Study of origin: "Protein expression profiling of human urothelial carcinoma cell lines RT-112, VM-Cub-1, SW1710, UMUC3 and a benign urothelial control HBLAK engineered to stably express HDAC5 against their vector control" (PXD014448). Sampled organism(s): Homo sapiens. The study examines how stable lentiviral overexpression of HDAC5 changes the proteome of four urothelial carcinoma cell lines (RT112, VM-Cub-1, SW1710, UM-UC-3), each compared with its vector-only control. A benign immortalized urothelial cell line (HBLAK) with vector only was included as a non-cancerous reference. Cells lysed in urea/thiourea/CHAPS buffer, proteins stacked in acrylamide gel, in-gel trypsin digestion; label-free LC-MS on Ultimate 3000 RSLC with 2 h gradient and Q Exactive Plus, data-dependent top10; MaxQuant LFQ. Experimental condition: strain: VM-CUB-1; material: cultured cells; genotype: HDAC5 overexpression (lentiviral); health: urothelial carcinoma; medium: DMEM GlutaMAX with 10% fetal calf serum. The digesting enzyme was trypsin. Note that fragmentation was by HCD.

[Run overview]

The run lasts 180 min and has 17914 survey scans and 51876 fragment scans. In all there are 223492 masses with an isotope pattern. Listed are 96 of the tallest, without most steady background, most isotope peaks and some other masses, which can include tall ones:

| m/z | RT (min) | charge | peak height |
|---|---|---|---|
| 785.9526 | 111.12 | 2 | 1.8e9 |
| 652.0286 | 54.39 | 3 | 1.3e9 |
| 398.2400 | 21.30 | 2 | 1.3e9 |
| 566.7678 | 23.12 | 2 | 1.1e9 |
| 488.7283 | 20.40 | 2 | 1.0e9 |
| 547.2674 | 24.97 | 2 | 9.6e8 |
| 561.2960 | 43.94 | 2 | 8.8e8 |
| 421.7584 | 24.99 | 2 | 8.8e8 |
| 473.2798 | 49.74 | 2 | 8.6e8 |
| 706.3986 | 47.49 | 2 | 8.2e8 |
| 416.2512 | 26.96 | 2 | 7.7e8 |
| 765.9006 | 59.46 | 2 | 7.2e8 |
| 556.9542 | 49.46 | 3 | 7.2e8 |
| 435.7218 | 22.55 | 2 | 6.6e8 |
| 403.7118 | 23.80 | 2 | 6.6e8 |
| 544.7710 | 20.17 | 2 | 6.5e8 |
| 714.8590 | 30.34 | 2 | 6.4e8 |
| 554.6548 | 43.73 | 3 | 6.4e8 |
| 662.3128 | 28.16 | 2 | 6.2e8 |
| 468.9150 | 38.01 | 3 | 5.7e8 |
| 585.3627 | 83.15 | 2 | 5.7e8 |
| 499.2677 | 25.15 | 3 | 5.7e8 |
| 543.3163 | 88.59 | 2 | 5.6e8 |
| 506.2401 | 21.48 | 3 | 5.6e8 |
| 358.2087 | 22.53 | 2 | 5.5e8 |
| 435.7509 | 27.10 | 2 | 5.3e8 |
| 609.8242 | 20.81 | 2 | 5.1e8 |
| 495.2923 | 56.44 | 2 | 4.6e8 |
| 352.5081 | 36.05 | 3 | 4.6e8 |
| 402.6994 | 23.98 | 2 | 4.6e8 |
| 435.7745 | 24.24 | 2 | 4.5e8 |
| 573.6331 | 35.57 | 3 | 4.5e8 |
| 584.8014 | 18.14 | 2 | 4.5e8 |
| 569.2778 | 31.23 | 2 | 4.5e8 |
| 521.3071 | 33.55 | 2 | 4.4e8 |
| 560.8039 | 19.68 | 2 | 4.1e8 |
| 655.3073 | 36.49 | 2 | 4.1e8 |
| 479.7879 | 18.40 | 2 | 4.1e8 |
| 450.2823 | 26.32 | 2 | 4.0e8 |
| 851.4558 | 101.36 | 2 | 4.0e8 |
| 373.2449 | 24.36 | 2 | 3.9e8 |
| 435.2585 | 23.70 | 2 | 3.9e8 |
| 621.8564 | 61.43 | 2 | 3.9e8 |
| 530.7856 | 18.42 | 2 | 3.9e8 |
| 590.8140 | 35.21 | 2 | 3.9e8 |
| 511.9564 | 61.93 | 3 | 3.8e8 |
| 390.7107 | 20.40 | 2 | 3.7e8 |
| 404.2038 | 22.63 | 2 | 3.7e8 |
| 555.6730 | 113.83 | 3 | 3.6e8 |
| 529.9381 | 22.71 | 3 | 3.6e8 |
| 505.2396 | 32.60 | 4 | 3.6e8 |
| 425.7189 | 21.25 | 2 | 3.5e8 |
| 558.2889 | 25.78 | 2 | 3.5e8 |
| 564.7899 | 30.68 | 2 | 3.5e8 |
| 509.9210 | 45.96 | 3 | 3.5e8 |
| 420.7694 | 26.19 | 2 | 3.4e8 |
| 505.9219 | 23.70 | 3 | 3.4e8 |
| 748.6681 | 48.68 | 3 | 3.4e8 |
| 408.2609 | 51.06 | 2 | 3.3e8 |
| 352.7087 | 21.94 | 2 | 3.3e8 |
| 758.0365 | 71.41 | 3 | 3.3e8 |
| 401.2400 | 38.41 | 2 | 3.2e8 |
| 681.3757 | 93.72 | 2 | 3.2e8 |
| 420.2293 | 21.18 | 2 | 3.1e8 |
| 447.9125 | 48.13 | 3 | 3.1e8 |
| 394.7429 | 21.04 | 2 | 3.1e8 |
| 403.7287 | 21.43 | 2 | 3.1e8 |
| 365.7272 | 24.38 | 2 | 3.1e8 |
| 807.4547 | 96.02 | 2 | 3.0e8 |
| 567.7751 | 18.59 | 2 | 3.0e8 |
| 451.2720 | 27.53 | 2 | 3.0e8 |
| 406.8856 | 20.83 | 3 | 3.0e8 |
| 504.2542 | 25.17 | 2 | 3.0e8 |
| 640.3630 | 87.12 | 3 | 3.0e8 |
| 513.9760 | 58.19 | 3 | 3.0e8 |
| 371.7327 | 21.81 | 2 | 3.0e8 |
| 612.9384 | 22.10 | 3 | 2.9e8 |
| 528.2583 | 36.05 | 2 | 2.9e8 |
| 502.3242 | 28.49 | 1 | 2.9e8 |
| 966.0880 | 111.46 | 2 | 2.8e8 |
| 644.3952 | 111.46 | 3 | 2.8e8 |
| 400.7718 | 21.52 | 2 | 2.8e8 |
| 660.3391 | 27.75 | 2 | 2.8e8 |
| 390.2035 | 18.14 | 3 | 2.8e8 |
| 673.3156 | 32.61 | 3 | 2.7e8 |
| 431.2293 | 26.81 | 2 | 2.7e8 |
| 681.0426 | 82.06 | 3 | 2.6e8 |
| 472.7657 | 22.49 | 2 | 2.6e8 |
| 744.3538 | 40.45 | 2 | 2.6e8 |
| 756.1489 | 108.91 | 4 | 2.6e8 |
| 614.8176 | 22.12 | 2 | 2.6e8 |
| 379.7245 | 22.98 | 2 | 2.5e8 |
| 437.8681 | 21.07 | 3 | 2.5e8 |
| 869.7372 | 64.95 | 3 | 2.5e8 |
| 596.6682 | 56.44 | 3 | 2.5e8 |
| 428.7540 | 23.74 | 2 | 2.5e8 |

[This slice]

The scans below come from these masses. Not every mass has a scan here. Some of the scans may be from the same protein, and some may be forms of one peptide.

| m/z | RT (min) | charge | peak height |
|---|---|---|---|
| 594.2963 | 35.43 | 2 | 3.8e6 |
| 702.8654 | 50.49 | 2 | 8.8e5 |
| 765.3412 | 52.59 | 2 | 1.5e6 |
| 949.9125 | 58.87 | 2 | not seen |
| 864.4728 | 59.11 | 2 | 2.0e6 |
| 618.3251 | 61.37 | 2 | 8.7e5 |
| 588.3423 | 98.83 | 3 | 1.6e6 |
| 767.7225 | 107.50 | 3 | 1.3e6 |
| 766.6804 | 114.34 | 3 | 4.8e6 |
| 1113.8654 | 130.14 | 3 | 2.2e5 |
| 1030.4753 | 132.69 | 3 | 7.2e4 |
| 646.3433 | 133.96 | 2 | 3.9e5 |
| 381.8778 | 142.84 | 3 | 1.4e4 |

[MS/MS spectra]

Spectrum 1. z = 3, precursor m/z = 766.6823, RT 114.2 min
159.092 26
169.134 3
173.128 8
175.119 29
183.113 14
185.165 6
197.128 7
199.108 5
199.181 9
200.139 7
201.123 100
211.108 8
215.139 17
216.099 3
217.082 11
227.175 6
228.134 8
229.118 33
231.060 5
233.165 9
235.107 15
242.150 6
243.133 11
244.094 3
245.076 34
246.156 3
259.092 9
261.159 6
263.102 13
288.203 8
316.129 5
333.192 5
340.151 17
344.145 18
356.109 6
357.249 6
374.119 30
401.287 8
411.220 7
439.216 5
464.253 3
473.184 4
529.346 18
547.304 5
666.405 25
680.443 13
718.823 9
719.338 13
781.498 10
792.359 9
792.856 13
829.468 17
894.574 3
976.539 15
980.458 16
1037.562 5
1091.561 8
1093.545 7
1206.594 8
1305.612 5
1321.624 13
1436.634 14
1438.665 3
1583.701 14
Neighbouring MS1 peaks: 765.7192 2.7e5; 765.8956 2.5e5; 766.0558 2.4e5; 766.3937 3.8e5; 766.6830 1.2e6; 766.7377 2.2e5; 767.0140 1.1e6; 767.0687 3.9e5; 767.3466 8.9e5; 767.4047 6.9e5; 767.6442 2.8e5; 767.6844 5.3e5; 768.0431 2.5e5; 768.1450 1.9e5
Top hit: DLDEEIFDDDDFYHQLLR
Confidence: 0.99
Fragment matches:
159.092 26 n/a
169.134 3 n/a
173.128 8 n/a
175.119 29 y1
183.113 14 n/a
185.165 6 n/a
197.128 7 n/a
199.108 5 n/a
199.181 9 internal LL-CO
200.139 7 n/a
201.123 100 a2
211.108 8 b2-H2O
215.139 17 internal EI-CO
216.099 3 n/a
217.082 11 internal DE-CO
227.175 6 internal LL
228.134 8 n/a
229.118 33 b2
231.060 5 internal DD
233.165 9 internal IF-CO
235.107 15 internal FD-CO
242.150 6 internal QL
243.133 11 internal EI
244.094 3 n/a
245.076 34 internal DE
246.156 3 n/a
259.092 9 internal EE
261.159 6 internal IF
263.102 13 internal FD
288.203 8 y2
316.129 5 n/a
333.192 5 n/a
340.151 17 n/a
344.145 18 b3
356.109 6 internal DEE-H2O
357.249 6 n/a
374.119 30 internal DEE
401.287 8 y3
411.220 7 n/a
439.216 5 n/a
464.253 3 n/a
473.184 4 b4
529.346 18 y4
547.304 5 n/a
666.405 25 y5
680.443 13 n/a
718.823 9 y11^2
719.338 13 n/a
781.498 10 n/a
792.359 9 y12^2
792.856 13 y12^2 iso1
829.468 17 y6
894.574 3 n/a
976.539 15 y7
980.458 16 n/a
1037.562 5 n/a
1091.561 8 y8
1093.545 7 n/a
1206.594 8 y9
1305.612 5 n/a
1321.624 13 y10
1436.634 14 y11
1438.665 3 n/a
1583.701 14 y12

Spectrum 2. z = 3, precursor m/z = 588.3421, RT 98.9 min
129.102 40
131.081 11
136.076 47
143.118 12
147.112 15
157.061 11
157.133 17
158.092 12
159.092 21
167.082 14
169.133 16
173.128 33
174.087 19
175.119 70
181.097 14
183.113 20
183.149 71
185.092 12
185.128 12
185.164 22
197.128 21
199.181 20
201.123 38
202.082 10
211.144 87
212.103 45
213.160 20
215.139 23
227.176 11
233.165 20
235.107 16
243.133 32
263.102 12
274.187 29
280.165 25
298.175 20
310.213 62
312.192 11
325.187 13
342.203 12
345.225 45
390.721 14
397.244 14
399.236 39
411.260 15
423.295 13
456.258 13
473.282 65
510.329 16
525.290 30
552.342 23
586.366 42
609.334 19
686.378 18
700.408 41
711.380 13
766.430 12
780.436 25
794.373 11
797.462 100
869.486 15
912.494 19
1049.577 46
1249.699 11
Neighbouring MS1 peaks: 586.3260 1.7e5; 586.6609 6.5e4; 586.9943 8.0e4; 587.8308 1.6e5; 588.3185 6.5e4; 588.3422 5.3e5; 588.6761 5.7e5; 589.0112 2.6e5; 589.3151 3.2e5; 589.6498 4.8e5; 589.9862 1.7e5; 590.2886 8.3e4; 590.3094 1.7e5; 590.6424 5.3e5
Top hit: not identified

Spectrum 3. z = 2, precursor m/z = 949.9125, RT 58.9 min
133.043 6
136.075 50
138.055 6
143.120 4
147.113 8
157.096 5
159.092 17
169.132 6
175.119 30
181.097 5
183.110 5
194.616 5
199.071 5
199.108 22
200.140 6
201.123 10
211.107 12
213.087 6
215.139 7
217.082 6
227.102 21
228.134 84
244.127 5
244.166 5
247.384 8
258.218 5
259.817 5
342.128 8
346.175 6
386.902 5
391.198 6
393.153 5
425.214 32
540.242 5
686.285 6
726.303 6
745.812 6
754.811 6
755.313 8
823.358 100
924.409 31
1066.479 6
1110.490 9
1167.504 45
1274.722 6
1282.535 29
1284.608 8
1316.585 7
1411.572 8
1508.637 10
Top hit: LNYPEN(+0.98)GWTPGEDSYR
Confidence: 0.99
Fragment matches:
133.043 6 n/a
136.075 50 immonium Y
138.055 6 n/a
143.120 4 n/a
147.113 8 n/a
157.096 5 n/a
159.092 17 immonium W
169.132 6 n/a
175.119 30 y1
181.097 5 internal TP-H2O
183.110 5 n/a
194.616 5 n/a
199.071 5 n/a
199.108 22 internal TP
200.140 6 a2
201.123 10 n/a
211.107 12 b2-NH3
213.087 6 n/a
215.139 7 n/a
217.082 6 n/a
227.102 21 internal PE
228.134 84 b2
244.127 5 n/a
244.166 5 n/a
247.384 8 n/a
258.218 5 n/a
259.817 5 n/a
342.128 8 internal PEN(+0.98)
346.175 6 n/a
386.902 5 n/a
391.198 6 b3
393.153 5 n/a
425.214 32 y3
540.242 5 y4
686.285 6 n/a
726.303 6 y6
745.812 6 y13-H2O^2
754.811 6 y13^2
755.313 8 y13^2 iso1
823.358 100 y7
924.409 31 y8
1066.479 6 n/a
1110.490 9 y9
1167.504 45 y10
1274.722 6 n/a
1282.535 29 y11
1284.608 8 n/a
1316.585 7 n/a
1411.572 8 y12
1508.637 10 y13

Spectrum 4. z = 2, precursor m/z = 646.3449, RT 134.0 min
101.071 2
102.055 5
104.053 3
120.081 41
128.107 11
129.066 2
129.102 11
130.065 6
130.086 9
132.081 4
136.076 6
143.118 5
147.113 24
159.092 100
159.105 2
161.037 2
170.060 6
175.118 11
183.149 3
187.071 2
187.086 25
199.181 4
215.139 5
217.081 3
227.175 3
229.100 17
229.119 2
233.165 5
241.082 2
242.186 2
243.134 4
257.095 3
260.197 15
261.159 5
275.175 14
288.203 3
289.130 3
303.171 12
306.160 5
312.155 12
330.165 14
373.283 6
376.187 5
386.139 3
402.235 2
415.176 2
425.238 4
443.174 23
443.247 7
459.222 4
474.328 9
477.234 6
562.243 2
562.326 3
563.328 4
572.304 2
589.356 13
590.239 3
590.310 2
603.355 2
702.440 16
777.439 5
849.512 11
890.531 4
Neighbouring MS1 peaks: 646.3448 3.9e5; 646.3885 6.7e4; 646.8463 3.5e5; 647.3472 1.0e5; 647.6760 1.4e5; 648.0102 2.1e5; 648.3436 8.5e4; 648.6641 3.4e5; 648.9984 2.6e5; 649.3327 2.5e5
Top hit: C(+39.99)IWFLDTLIK
Confidence: 0.75
Fragment matches:
101.071 2 n/a
102.055 5 n/a
104.053 3 n/a
120.081 41 immonium F
128.107 11 n/a
129.066 2 n/a
129.102 11 y1-H2O
130.065 6 n/a
130.086 9 y1-NH3
132.081 4 n/a
136.076 6 n/a
143.118 5 n/a
147.113 24 y1
159.092 100 immonium W
159.105 2 n/a
161.037 2 n/a
170.060 6 n/a
175.118 11 n/a
183.149 3 n/a
187.071 2 n/a
187.086 25 n/a
199.181 4 internal LI-CO
215.139 5 internal TL
217.081 3 internal DT
227.175 3 internal LI
229.100 17 a2
229.119 2 internal LD
233.165 5 internal FL-CO
241.082 2 n/a
242.186 2 y2-H2O
243.134 4 n/a
257.095 3 b2
260.197 15 y2
261.159 5 internal FL
275.175 14 n/a
288.203 3 n/a
289.130 3 n/a
303.171 12 n/a
306.160 5 n/a
312.155 12 internal LDT-H2O
330.165 14 internal LDT
373.283 6 y3
376.187 5 internal FLD
386.139 3 n/a
402.235 2 n/a
415.176 2 a3
425.238 4 n/a
443.174 23 b3
443.247 7 internal LDTL
459.222 4 n/a
474.328 9 y4
477.234 6 internal FLDT
562.243 2 n/a
562.326 3 n/a
563.328 4 n/a
572.304 2 n/a
589.356 13 y5
590.239 3 b4
590.310 2 n/a
603.355 2 n/a
702.440 16 y6
777.439 5 n/a
849.512 11 y7
890.531 4 n/a

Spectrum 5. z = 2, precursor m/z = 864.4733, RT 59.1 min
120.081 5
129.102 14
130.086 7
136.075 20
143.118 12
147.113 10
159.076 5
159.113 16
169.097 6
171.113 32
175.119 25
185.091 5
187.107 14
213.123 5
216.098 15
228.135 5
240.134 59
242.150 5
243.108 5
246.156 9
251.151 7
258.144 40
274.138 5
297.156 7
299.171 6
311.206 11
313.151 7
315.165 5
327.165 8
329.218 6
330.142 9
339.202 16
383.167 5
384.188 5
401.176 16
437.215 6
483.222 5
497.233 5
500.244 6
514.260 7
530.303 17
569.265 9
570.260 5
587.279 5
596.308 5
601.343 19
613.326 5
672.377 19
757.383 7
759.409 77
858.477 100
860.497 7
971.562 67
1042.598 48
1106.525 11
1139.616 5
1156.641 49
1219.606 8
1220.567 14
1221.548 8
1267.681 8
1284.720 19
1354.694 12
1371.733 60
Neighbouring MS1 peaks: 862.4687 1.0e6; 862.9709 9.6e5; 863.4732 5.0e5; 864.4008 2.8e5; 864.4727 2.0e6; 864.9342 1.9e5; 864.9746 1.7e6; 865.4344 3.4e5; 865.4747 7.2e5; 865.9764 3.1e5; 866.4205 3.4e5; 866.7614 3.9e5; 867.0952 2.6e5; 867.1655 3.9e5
Top hit: VASVSQNAIVSAAGNIAR
Confidence: 0.99
Fragment matches:
120.081 5 n/a
129.102 14 n/a
130.086 7 n/a
136.075 20 n/a
143.118 12 a2
147.113 10 n/a
159.076 5 internal AS
159.113 16 internal SV-CO
169.097 6 internal SV-H2O
171.113 32 b2
175.119 25 y1
185.091 5 n/a
187.107 14 internal SV
213.123 5 n/a
216.098 15 internal SQ
228.135 5 internal NI
240.134 59 b3-H2O
242.150 5 n/a
243.108 5 internal QN
246.156 9 y2
251.151 7 n/a
258.144 40 b3
274.138 5 internal SVS
297.156 7 internal VSQ-H2O
299.171 6 internal NAI
311.206 11 n/a
313.151 7 n/a
315.165 5 internal VSQ
327.165 8 n/a
329.218 6 n/a
330.142 9 internal SQN
339.202 16 b4-H2O
383.167 5 n/a
384.188 5 n/a
401.176 16 internal SQNA
437.215 6 n/a
483.222 5 n/a
497.233 5 n/a
500.244 6 n/a
514.260 7 n/a
530.303 17 y5
569.265 9 n/a
570.260 5 n/a
587.279 5 n/a
596.308 5 n/a
601.343 19 y6
613.326 5 n/a
672.377 19 y7
757.383 7 b8
759.409 77 y8
858.477 100 y9
860.497 7 n/a
971.562 67 y10
1042.598 48 y11
1106.525 11 n/a
1139.616 5 y12-NH3
1156.641 49 y12
1219.606 8 n/a
1220.567 14 n/a
1221.548 8 n/a
1267.681 8 y13-NH3
1284.720 19 n/a
1354.694 12 y14-NH3
1371.733 60 y14

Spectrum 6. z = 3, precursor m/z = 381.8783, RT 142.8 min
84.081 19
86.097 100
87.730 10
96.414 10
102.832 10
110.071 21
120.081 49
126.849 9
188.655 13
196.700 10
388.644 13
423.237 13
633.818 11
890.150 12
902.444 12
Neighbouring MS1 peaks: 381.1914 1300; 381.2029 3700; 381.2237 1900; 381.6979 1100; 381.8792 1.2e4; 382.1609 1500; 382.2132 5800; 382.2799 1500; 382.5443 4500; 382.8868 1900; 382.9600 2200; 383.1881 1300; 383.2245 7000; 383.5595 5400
Top hit: not identified

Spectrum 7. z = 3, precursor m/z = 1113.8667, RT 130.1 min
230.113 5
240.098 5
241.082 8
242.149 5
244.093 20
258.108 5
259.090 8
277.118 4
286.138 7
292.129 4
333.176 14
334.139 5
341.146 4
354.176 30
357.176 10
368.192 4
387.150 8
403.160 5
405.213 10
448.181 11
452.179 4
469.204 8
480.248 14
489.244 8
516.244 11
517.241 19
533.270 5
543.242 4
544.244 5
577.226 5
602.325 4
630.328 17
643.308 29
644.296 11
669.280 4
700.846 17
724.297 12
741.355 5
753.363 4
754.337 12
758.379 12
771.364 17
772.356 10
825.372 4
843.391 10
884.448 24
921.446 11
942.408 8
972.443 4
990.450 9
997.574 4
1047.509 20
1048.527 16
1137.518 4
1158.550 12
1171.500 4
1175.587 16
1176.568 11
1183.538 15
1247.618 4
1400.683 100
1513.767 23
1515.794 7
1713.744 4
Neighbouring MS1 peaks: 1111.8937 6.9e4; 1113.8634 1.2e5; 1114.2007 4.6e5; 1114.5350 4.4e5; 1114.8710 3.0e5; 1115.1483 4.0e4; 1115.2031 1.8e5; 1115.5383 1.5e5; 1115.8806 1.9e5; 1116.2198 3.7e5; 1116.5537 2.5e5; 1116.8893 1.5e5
Top hit: GVEEQTQAFFEGFNEILPQQYLQYFDAK
Confidence: 0.99
Fragment matches:
230.113 5 internal QT
240.098 5 internal EQ-H2O
241.082 8 internal EE-H2O
242.149 5 internal LQ
244.093 20 internal NE
258.108 5 internal EQ
259.090 8 internal EE
277.118 4 internal FE
286.138 7 b3
292.129 4 internal QY
333.176 14 y3
334.139 5 internal FEG
341.146 4 n/a
354.176 30 internal PQQ
357.176 10 internal NEI
368.192 4 n/a
387.150 8 internal EEQ
403.160 5 n/a
405.213 10 internal QYL
448.181 11 internal EGFN
452.179 4 n/a
469.204 8 n/a
480.248 14 y4
489.244 8 n/a
516.244 11 n/a
517.241 19 internal PQQY
533.270 5 internal QQYL
543.242 4 b5
544.244 5 n/a
577.226 5 n/a
602.325 4 n/a
630.328 17 internal PQQYL
643.308 29 y5
644.296 11 b6
669.280 4 n/a
700.846 17 y11^2
724.297 12 n/a
741.355 5 n/a
753.363 4 y6-H2O
754.337 12 b7-H2O
758.379 12 internal PQQYLQ
771.364 17 y6
772.356 10 b7
825.372 4 b8-H2O
843.391 10 b8
884.448 24 y7
921.446 11 n/a
942.408 8 n/a
972.443 4 b9-H2O
990.450 9 b9
997.574 4 n/a
1047.509 20 y8
1048.527 16 n/a
1137.518 4 b10
1158.550 12 y9-NH3
1171.500 4 n/a
1175.587 16 y9
1176.568 11 n/a
1183.538 15 n/a
1247.618 4 n/a
1400.683 100 y11
1513.767 23 y12
1515.794 7 n/a
1713.744 4 b15

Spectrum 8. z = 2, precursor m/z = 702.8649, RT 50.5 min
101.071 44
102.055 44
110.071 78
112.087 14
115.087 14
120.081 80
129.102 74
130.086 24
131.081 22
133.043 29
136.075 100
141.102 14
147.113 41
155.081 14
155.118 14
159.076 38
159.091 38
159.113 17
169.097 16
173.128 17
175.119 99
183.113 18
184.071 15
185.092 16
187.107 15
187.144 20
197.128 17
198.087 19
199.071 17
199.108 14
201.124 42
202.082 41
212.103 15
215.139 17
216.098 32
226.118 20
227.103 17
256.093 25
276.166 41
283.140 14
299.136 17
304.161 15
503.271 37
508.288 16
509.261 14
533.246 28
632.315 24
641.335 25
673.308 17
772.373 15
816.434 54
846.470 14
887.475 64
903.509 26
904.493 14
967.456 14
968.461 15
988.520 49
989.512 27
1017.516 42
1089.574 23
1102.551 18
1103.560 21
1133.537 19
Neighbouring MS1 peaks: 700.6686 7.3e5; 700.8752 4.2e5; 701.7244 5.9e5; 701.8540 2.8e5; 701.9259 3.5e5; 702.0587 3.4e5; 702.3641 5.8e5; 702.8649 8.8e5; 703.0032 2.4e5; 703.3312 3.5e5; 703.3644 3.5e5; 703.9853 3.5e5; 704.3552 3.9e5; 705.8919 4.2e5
Top hit: SALDNGPQIAYVR via the M+1 peak
Confidence: 0.50
Other candidates: SALDN(+0.98)GPQIAYVR, probability 0.35
The extra dalton could be deamidation or an isotope peak.
Fragment matches for the leading candidate:
101.071 44 immonium Q
102.055 44 n/a
110.071 78 n/a
112.087 14 immonium R-NH3
115.087 14 n/a
120.081 80 n/a
129.102 74 n/a
130.086 24 n/a
131.081 22 a2
133.043 29 n/a
136.075 100 immonium Y
141.102 14 n/a
147.113 41 n/a
155.081 14 n/a
155.118 14 n/a
159.076 38 b2
159.091 38 n/a
159.113 17 n/a
169.097 16 n/a
173.128 17 n/a
175.119 99 y1
183.113 18 n/a
184.071 15 n/a
185.092 16 n/a
187.107 15 n/a
187.144 20 n/a
197.128 17 n/a
198.087 19 n/a
199.071 17 n/a
199.108 14 n/a
201.124 42 n/a
202.082 41 n/a
212.103 15 n/a
215.139 17 n/a
216.098 32 n/a
226.118 20 n/a
227.103 17 n/a
256.093 25 n/a
276.166 41 n/a
283.140 14 n/a
299.136 17 n/a
304.161 15 n/a
503.271 37 n/a
508.288 16 y4
509.261 14 n/a
533.246 28 n/a
632.315 24 n/a
641.335 25 n/a
673.308 17 n/a
772.373 15 n/a
816.434 54 n/a
846.470 14 n/a
887.475 64 n/a
903.509 26 y8
904.493 14 n/a
967.456 14 n/a
968.461 15 n/a
988.520 49 n/a
989.512 27 n/a
1017.516 42 n/a
1089.574 23 n/a
1102.551 18 n/a
1103.560 21 n/a
1133.537 19 n/a

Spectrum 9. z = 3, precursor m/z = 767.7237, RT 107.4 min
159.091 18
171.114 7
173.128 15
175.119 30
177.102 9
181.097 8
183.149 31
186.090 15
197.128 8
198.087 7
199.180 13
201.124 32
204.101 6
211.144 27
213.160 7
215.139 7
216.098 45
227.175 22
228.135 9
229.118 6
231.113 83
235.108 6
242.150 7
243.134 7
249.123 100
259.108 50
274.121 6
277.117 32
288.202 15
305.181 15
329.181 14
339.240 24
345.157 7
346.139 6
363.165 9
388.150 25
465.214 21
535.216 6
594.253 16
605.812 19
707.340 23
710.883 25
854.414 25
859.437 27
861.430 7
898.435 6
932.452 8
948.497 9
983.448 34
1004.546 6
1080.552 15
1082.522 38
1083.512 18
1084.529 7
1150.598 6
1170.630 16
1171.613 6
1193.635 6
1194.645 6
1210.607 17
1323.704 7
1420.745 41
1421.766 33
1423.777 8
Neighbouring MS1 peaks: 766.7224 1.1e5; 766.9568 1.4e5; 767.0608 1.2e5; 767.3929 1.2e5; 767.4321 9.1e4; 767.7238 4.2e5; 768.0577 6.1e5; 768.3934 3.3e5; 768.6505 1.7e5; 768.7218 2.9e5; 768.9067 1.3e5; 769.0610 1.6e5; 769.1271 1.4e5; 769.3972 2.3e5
Top hit: EFEFSQLPLKVEFLEC(+57.02)SAK
Confidence: 0.99
Fragment matches:
159.091 18 n/a
171.114 7 n/a
173.128 15 n/a
175.119 30 n/a
177.102 9 n/a
181.097 8 n/a
183.149 31 internal LP-CO
186.090 15 n/a
197.128 8 n/a
198.087 7 internal SQ-H2O
199.180 13 n/a
201.124 32 y2-NH3
204.101 6 n/a
211.144 27 internal LP
213.160 7 n/a
215.139 7 internal LE-CO
216.098 45 internal SQ
227.175 22 n/a
228.135 9 n/a
229.118 6 internal VE
231.113 83 n/a
235.108 6 internal FS
242.150 7 internal QL
243.134 7 internal LE
249.123 100 a2
259.108 50 b2-H2O
274.121 6 n/a
277.117 32 b2
288.202 15 n/a
305.181 15 y3
329.181 14 internal SQL
339.240 24 internal PLK
345.157 7 internal FSQ-H2O
346.139 6 n/a
363.165 9 internal FSQ
388.150 25 b3-H2O
465.214 21 y4
535.216 6 b4-H2O
594.253 16 y5
605.812 19 y10^2
707.340 23 y6
710.883 25 y12^2
854.414 25 y7
859.437 27 n/a
861.430 7 n/a
898.435 6 n/a
932.452 8 n/a
948.497 9 y16^2
983.448 34 y8
1004.546 6 n/a
1080.552 15 n/a
1082.522 38 y9
1083.512 18 n/a
1084.529 7 n/a
1150.598 6 n/a
1170.630 16 n/a
1171.613 6 n/a
1193.635 6 n/a
1194.645 6 n/a
1210.607 17 y10
1323.704 7 y11
1420.745 41 y12
1421.766 33 n/a
1423.777 8 n/a

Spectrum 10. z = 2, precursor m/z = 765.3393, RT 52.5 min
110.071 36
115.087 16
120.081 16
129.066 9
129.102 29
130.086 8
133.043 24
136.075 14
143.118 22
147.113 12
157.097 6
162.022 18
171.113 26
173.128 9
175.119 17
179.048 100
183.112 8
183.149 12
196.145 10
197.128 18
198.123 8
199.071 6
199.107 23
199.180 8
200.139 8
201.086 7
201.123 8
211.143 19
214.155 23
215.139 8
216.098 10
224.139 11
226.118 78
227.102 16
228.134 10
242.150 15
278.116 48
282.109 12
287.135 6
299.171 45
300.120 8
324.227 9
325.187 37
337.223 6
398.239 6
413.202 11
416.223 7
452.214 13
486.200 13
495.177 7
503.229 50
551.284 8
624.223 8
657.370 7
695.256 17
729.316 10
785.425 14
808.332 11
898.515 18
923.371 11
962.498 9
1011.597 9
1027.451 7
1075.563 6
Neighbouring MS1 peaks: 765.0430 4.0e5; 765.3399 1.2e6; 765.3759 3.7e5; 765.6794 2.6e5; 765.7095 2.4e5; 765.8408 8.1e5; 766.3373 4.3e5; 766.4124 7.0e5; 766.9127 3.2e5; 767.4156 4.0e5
Top hit: GLQVGGC(+57.02)EPEPQVC(+57.02)
Confidence: 0.99
Fragment matches:
110.071 36 n/a
115.087 16 n/a
120.081 16 n/a
129.066 9 n/a
129.102 29 n/a
130.086 8 n/a
133.043 24 immonium C(cam)
136.075 14 n/a
143.118 22 a2
147.113 12 n/a
157.097 6 n/a
162.022 18 n/a
171.113 26 b2
173.128 9 n/a
175.119 17 n/a
179.048 100 y1
183.112 8 n/a
183.149 12 n/a
196.145 10 n/a
197.128 18 n/a
198.123 8 n/a
199.071 6 n/a
199.107 23 n/a
199.180 8 n/a
200.139 8 n/a
201.086 7 n/a
201.123 8 n/a
211.143 19 n/a
214.155 23 n/a
215.139 8 n/a
216.098 10 n/a
224.139 11 n/a
226.118 78 n/a
227.102 16 n/a
228.134 10 n/a
242.150 15 n/a
278.116 48 y2
282.109 12 n/a
287.135 6 n/a
299.171 45 b3
300.120 8 n/a
324.227 9 n/a
325.187 37 internal PQV
337.223 6 n/a
398.239 6 b4
413.202 11 n/a
416.223 7 n/a
452.214 13 internal PEPQ
486.200 13 y4-NH3
495.177 7 n/a
503.229 50 y4
551.284 8 internal PEPQV
624.223 8 n/a
657.370 7 n/a
695.256 17 n/a
729.316 10 y6
785.425 14 n/a
808.332 11 n/a
898.515 18 n/a
923.371 11 n/a
962.498 9 n/a
1011.597 9 n/a
1027.451 7 b10
1075.563 6 n/a
Likely interfering peptide: QLIIVHGPPEASQDLAEC(+57.02)C(+57.02)R, 3+, precursor 765.04. Ions: y1 175.119, b2 242.150, y3 495.177, y4 624.223, y5 695.256, y7 923.371

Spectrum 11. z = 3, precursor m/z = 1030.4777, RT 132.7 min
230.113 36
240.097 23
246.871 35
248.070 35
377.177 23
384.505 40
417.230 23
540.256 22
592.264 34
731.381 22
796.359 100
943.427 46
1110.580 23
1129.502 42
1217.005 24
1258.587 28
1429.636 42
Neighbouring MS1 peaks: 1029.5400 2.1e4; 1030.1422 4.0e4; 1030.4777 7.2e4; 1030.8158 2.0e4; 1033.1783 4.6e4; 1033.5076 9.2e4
Top hit: SC(+57.02)IDAVEIDPSMLEVATQWFGFSQSDR via the M+1 peak
Confidence: 0.90
Fragment matches:
230.113 36 internal TQ
240.097 23 n/a
246.871 35 n/a
248.070 35 b2
377.177 23 y3
384.505 40 n/a
417.230 23 n/a
540.256 22 n/a
592.264 34 y5
731.381 22 n/a
796.359 100 y7
943.427 46 y8
1110.580 23 n/a
1129.502 42 y9
1217.005 24 n/a
1258.587 28 n/a
1429.636 42 y12

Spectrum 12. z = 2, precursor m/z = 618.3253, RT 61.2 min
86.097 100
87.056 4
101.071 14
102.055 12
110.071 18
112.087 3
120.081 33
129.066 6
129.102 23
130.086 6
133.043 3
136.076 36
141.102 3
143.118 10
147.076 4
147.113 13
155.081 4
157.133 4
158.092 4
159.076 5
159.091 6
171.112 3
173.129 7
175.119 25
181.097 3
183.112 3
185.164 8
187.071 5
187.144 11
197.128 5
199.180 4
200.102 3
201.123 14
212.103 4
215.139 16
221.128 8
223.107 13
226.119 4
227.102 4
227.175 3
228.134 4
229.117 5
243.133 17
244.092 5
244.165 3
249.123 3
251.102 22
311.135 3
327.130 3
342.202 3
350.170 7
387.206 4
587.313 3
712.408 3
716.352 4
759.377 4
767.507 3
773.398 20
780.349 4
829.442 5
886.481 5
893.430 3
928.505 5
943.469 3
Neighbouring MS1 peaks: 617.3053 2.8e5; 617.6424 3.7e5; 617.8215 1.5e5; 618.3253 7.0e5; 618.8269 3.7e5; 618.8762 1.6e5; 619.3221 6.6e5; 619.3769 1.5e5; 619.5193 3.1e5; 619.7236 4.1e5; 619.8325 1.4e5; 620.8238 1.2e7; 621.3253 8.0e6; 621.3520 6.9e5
Top hit: SYVLPEVIC(+57.02)R
Confidence: 0.90
Fragment matches:
86.097 100 immonium L/I
87.056 4 n/a
101.071 14 n/a
102.055 12 immonium E
110.071 18 n/a
112.087 3 immonium R-NH3
120.081 33 n/a
129.066 6 n/a
129.102 23 n/a
130.086 6 n/a
133.043 3 immonium C(cam)
136.076 36 immonium Y
141.102 3 n/a
143.118 10 n/a
147.076 4 n/a
147.113 13 n/a
155.081 4 n/a
157.133 4 n/a
158.092 4 y1-NH3
159.076 5 n/a
159.091 6 n/a
171.112 3 n/a
173.129 7 n/a
175.119 25 y1
181.097 3 n/a
183.112 3 n/a
185.164 8 n/a
187.071 5 n/a
187.144 11 n/a
197.128 5 n/a
199.180 4 n/a
200.102 3 n/a
201.123 14 n/a
212.103 4 n/a
215.139 16 n/a
221.128 8 n/a
223.107 13 a2
226.119 4 n/a
227.102 4 n/a
227.175 3 n/a
228.134 4 n/a
229.117 5 n/a
243.133 17 n/a
244.092 5 n/a
244.165 3 n/a
249.123 3 n/a
251.102 22 b2
311.135 3 n/a
327.130 3 n/a
342.202 3 internal EVI
350.170 7 b3
387.206 4 y6^2
587.313 3 n/a
712.408 3 n/a
716.352 4 n/a
759.377 4 n/a
767.507 3 n/a
773.398 20 y6
780.349 4 n/a
829.442 5 n/a
886.481 5 y7
893.430 3 n/a
928.505 5 n/a
943.469 3 n/a

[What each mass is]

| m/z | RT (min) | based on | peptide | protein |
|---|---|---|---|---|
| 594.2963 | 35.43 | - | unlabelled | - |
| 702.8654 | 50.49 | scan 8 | SALDNGPQIAYVR via the M+1 peak (uncertain) | ITCH |
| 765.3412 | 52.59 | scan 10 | GLQVGGC(+57.02)EPEPQVC(+57.02) | THOP1 |
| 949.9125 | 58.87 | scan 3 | LNYPEN(+0.98)GWTPGEDSYR | NRP1 |
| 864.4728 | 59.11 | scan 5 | VASVSQNAIVSAAGNIAR | NUP155 |
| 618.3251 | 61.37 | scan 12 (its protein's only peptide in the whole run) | SYVLPEVIC(+57.02)R | POLE (rests on one peptide) |
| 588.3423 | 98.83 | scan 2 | unlabelled | - |
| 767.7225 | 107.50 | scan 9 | EFEFSQLPLKVEFLEC(+57.02)SAK | SRPRB |
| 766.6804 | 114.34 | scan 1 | DLDEEIFDDDDFYHQLLR | AATF |
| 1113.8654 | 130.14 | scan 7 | GVEEQTQAFFEGFNEILPQQYLQYFDAK | ITCH |
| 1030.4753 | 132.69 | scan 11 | SC(+57.02)IDAVEIDPSMLEVATQWFGFSQSDR via the M+1 peak | METTL13 |
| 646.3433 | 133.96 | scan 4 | C(+39.99)IWFLDTLIK (uncertain) | POLR1E, if the peptide is right |
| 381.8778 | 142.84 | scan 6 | unlabelled | - |

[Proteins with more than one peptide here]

- Scans 7 and 8: 2 peptides of E3 ubiquitin-protein ligase Itchy homolog (ITCH, Q96J02). These scans cover residues 514-526 and 749-776 of its 903 residues.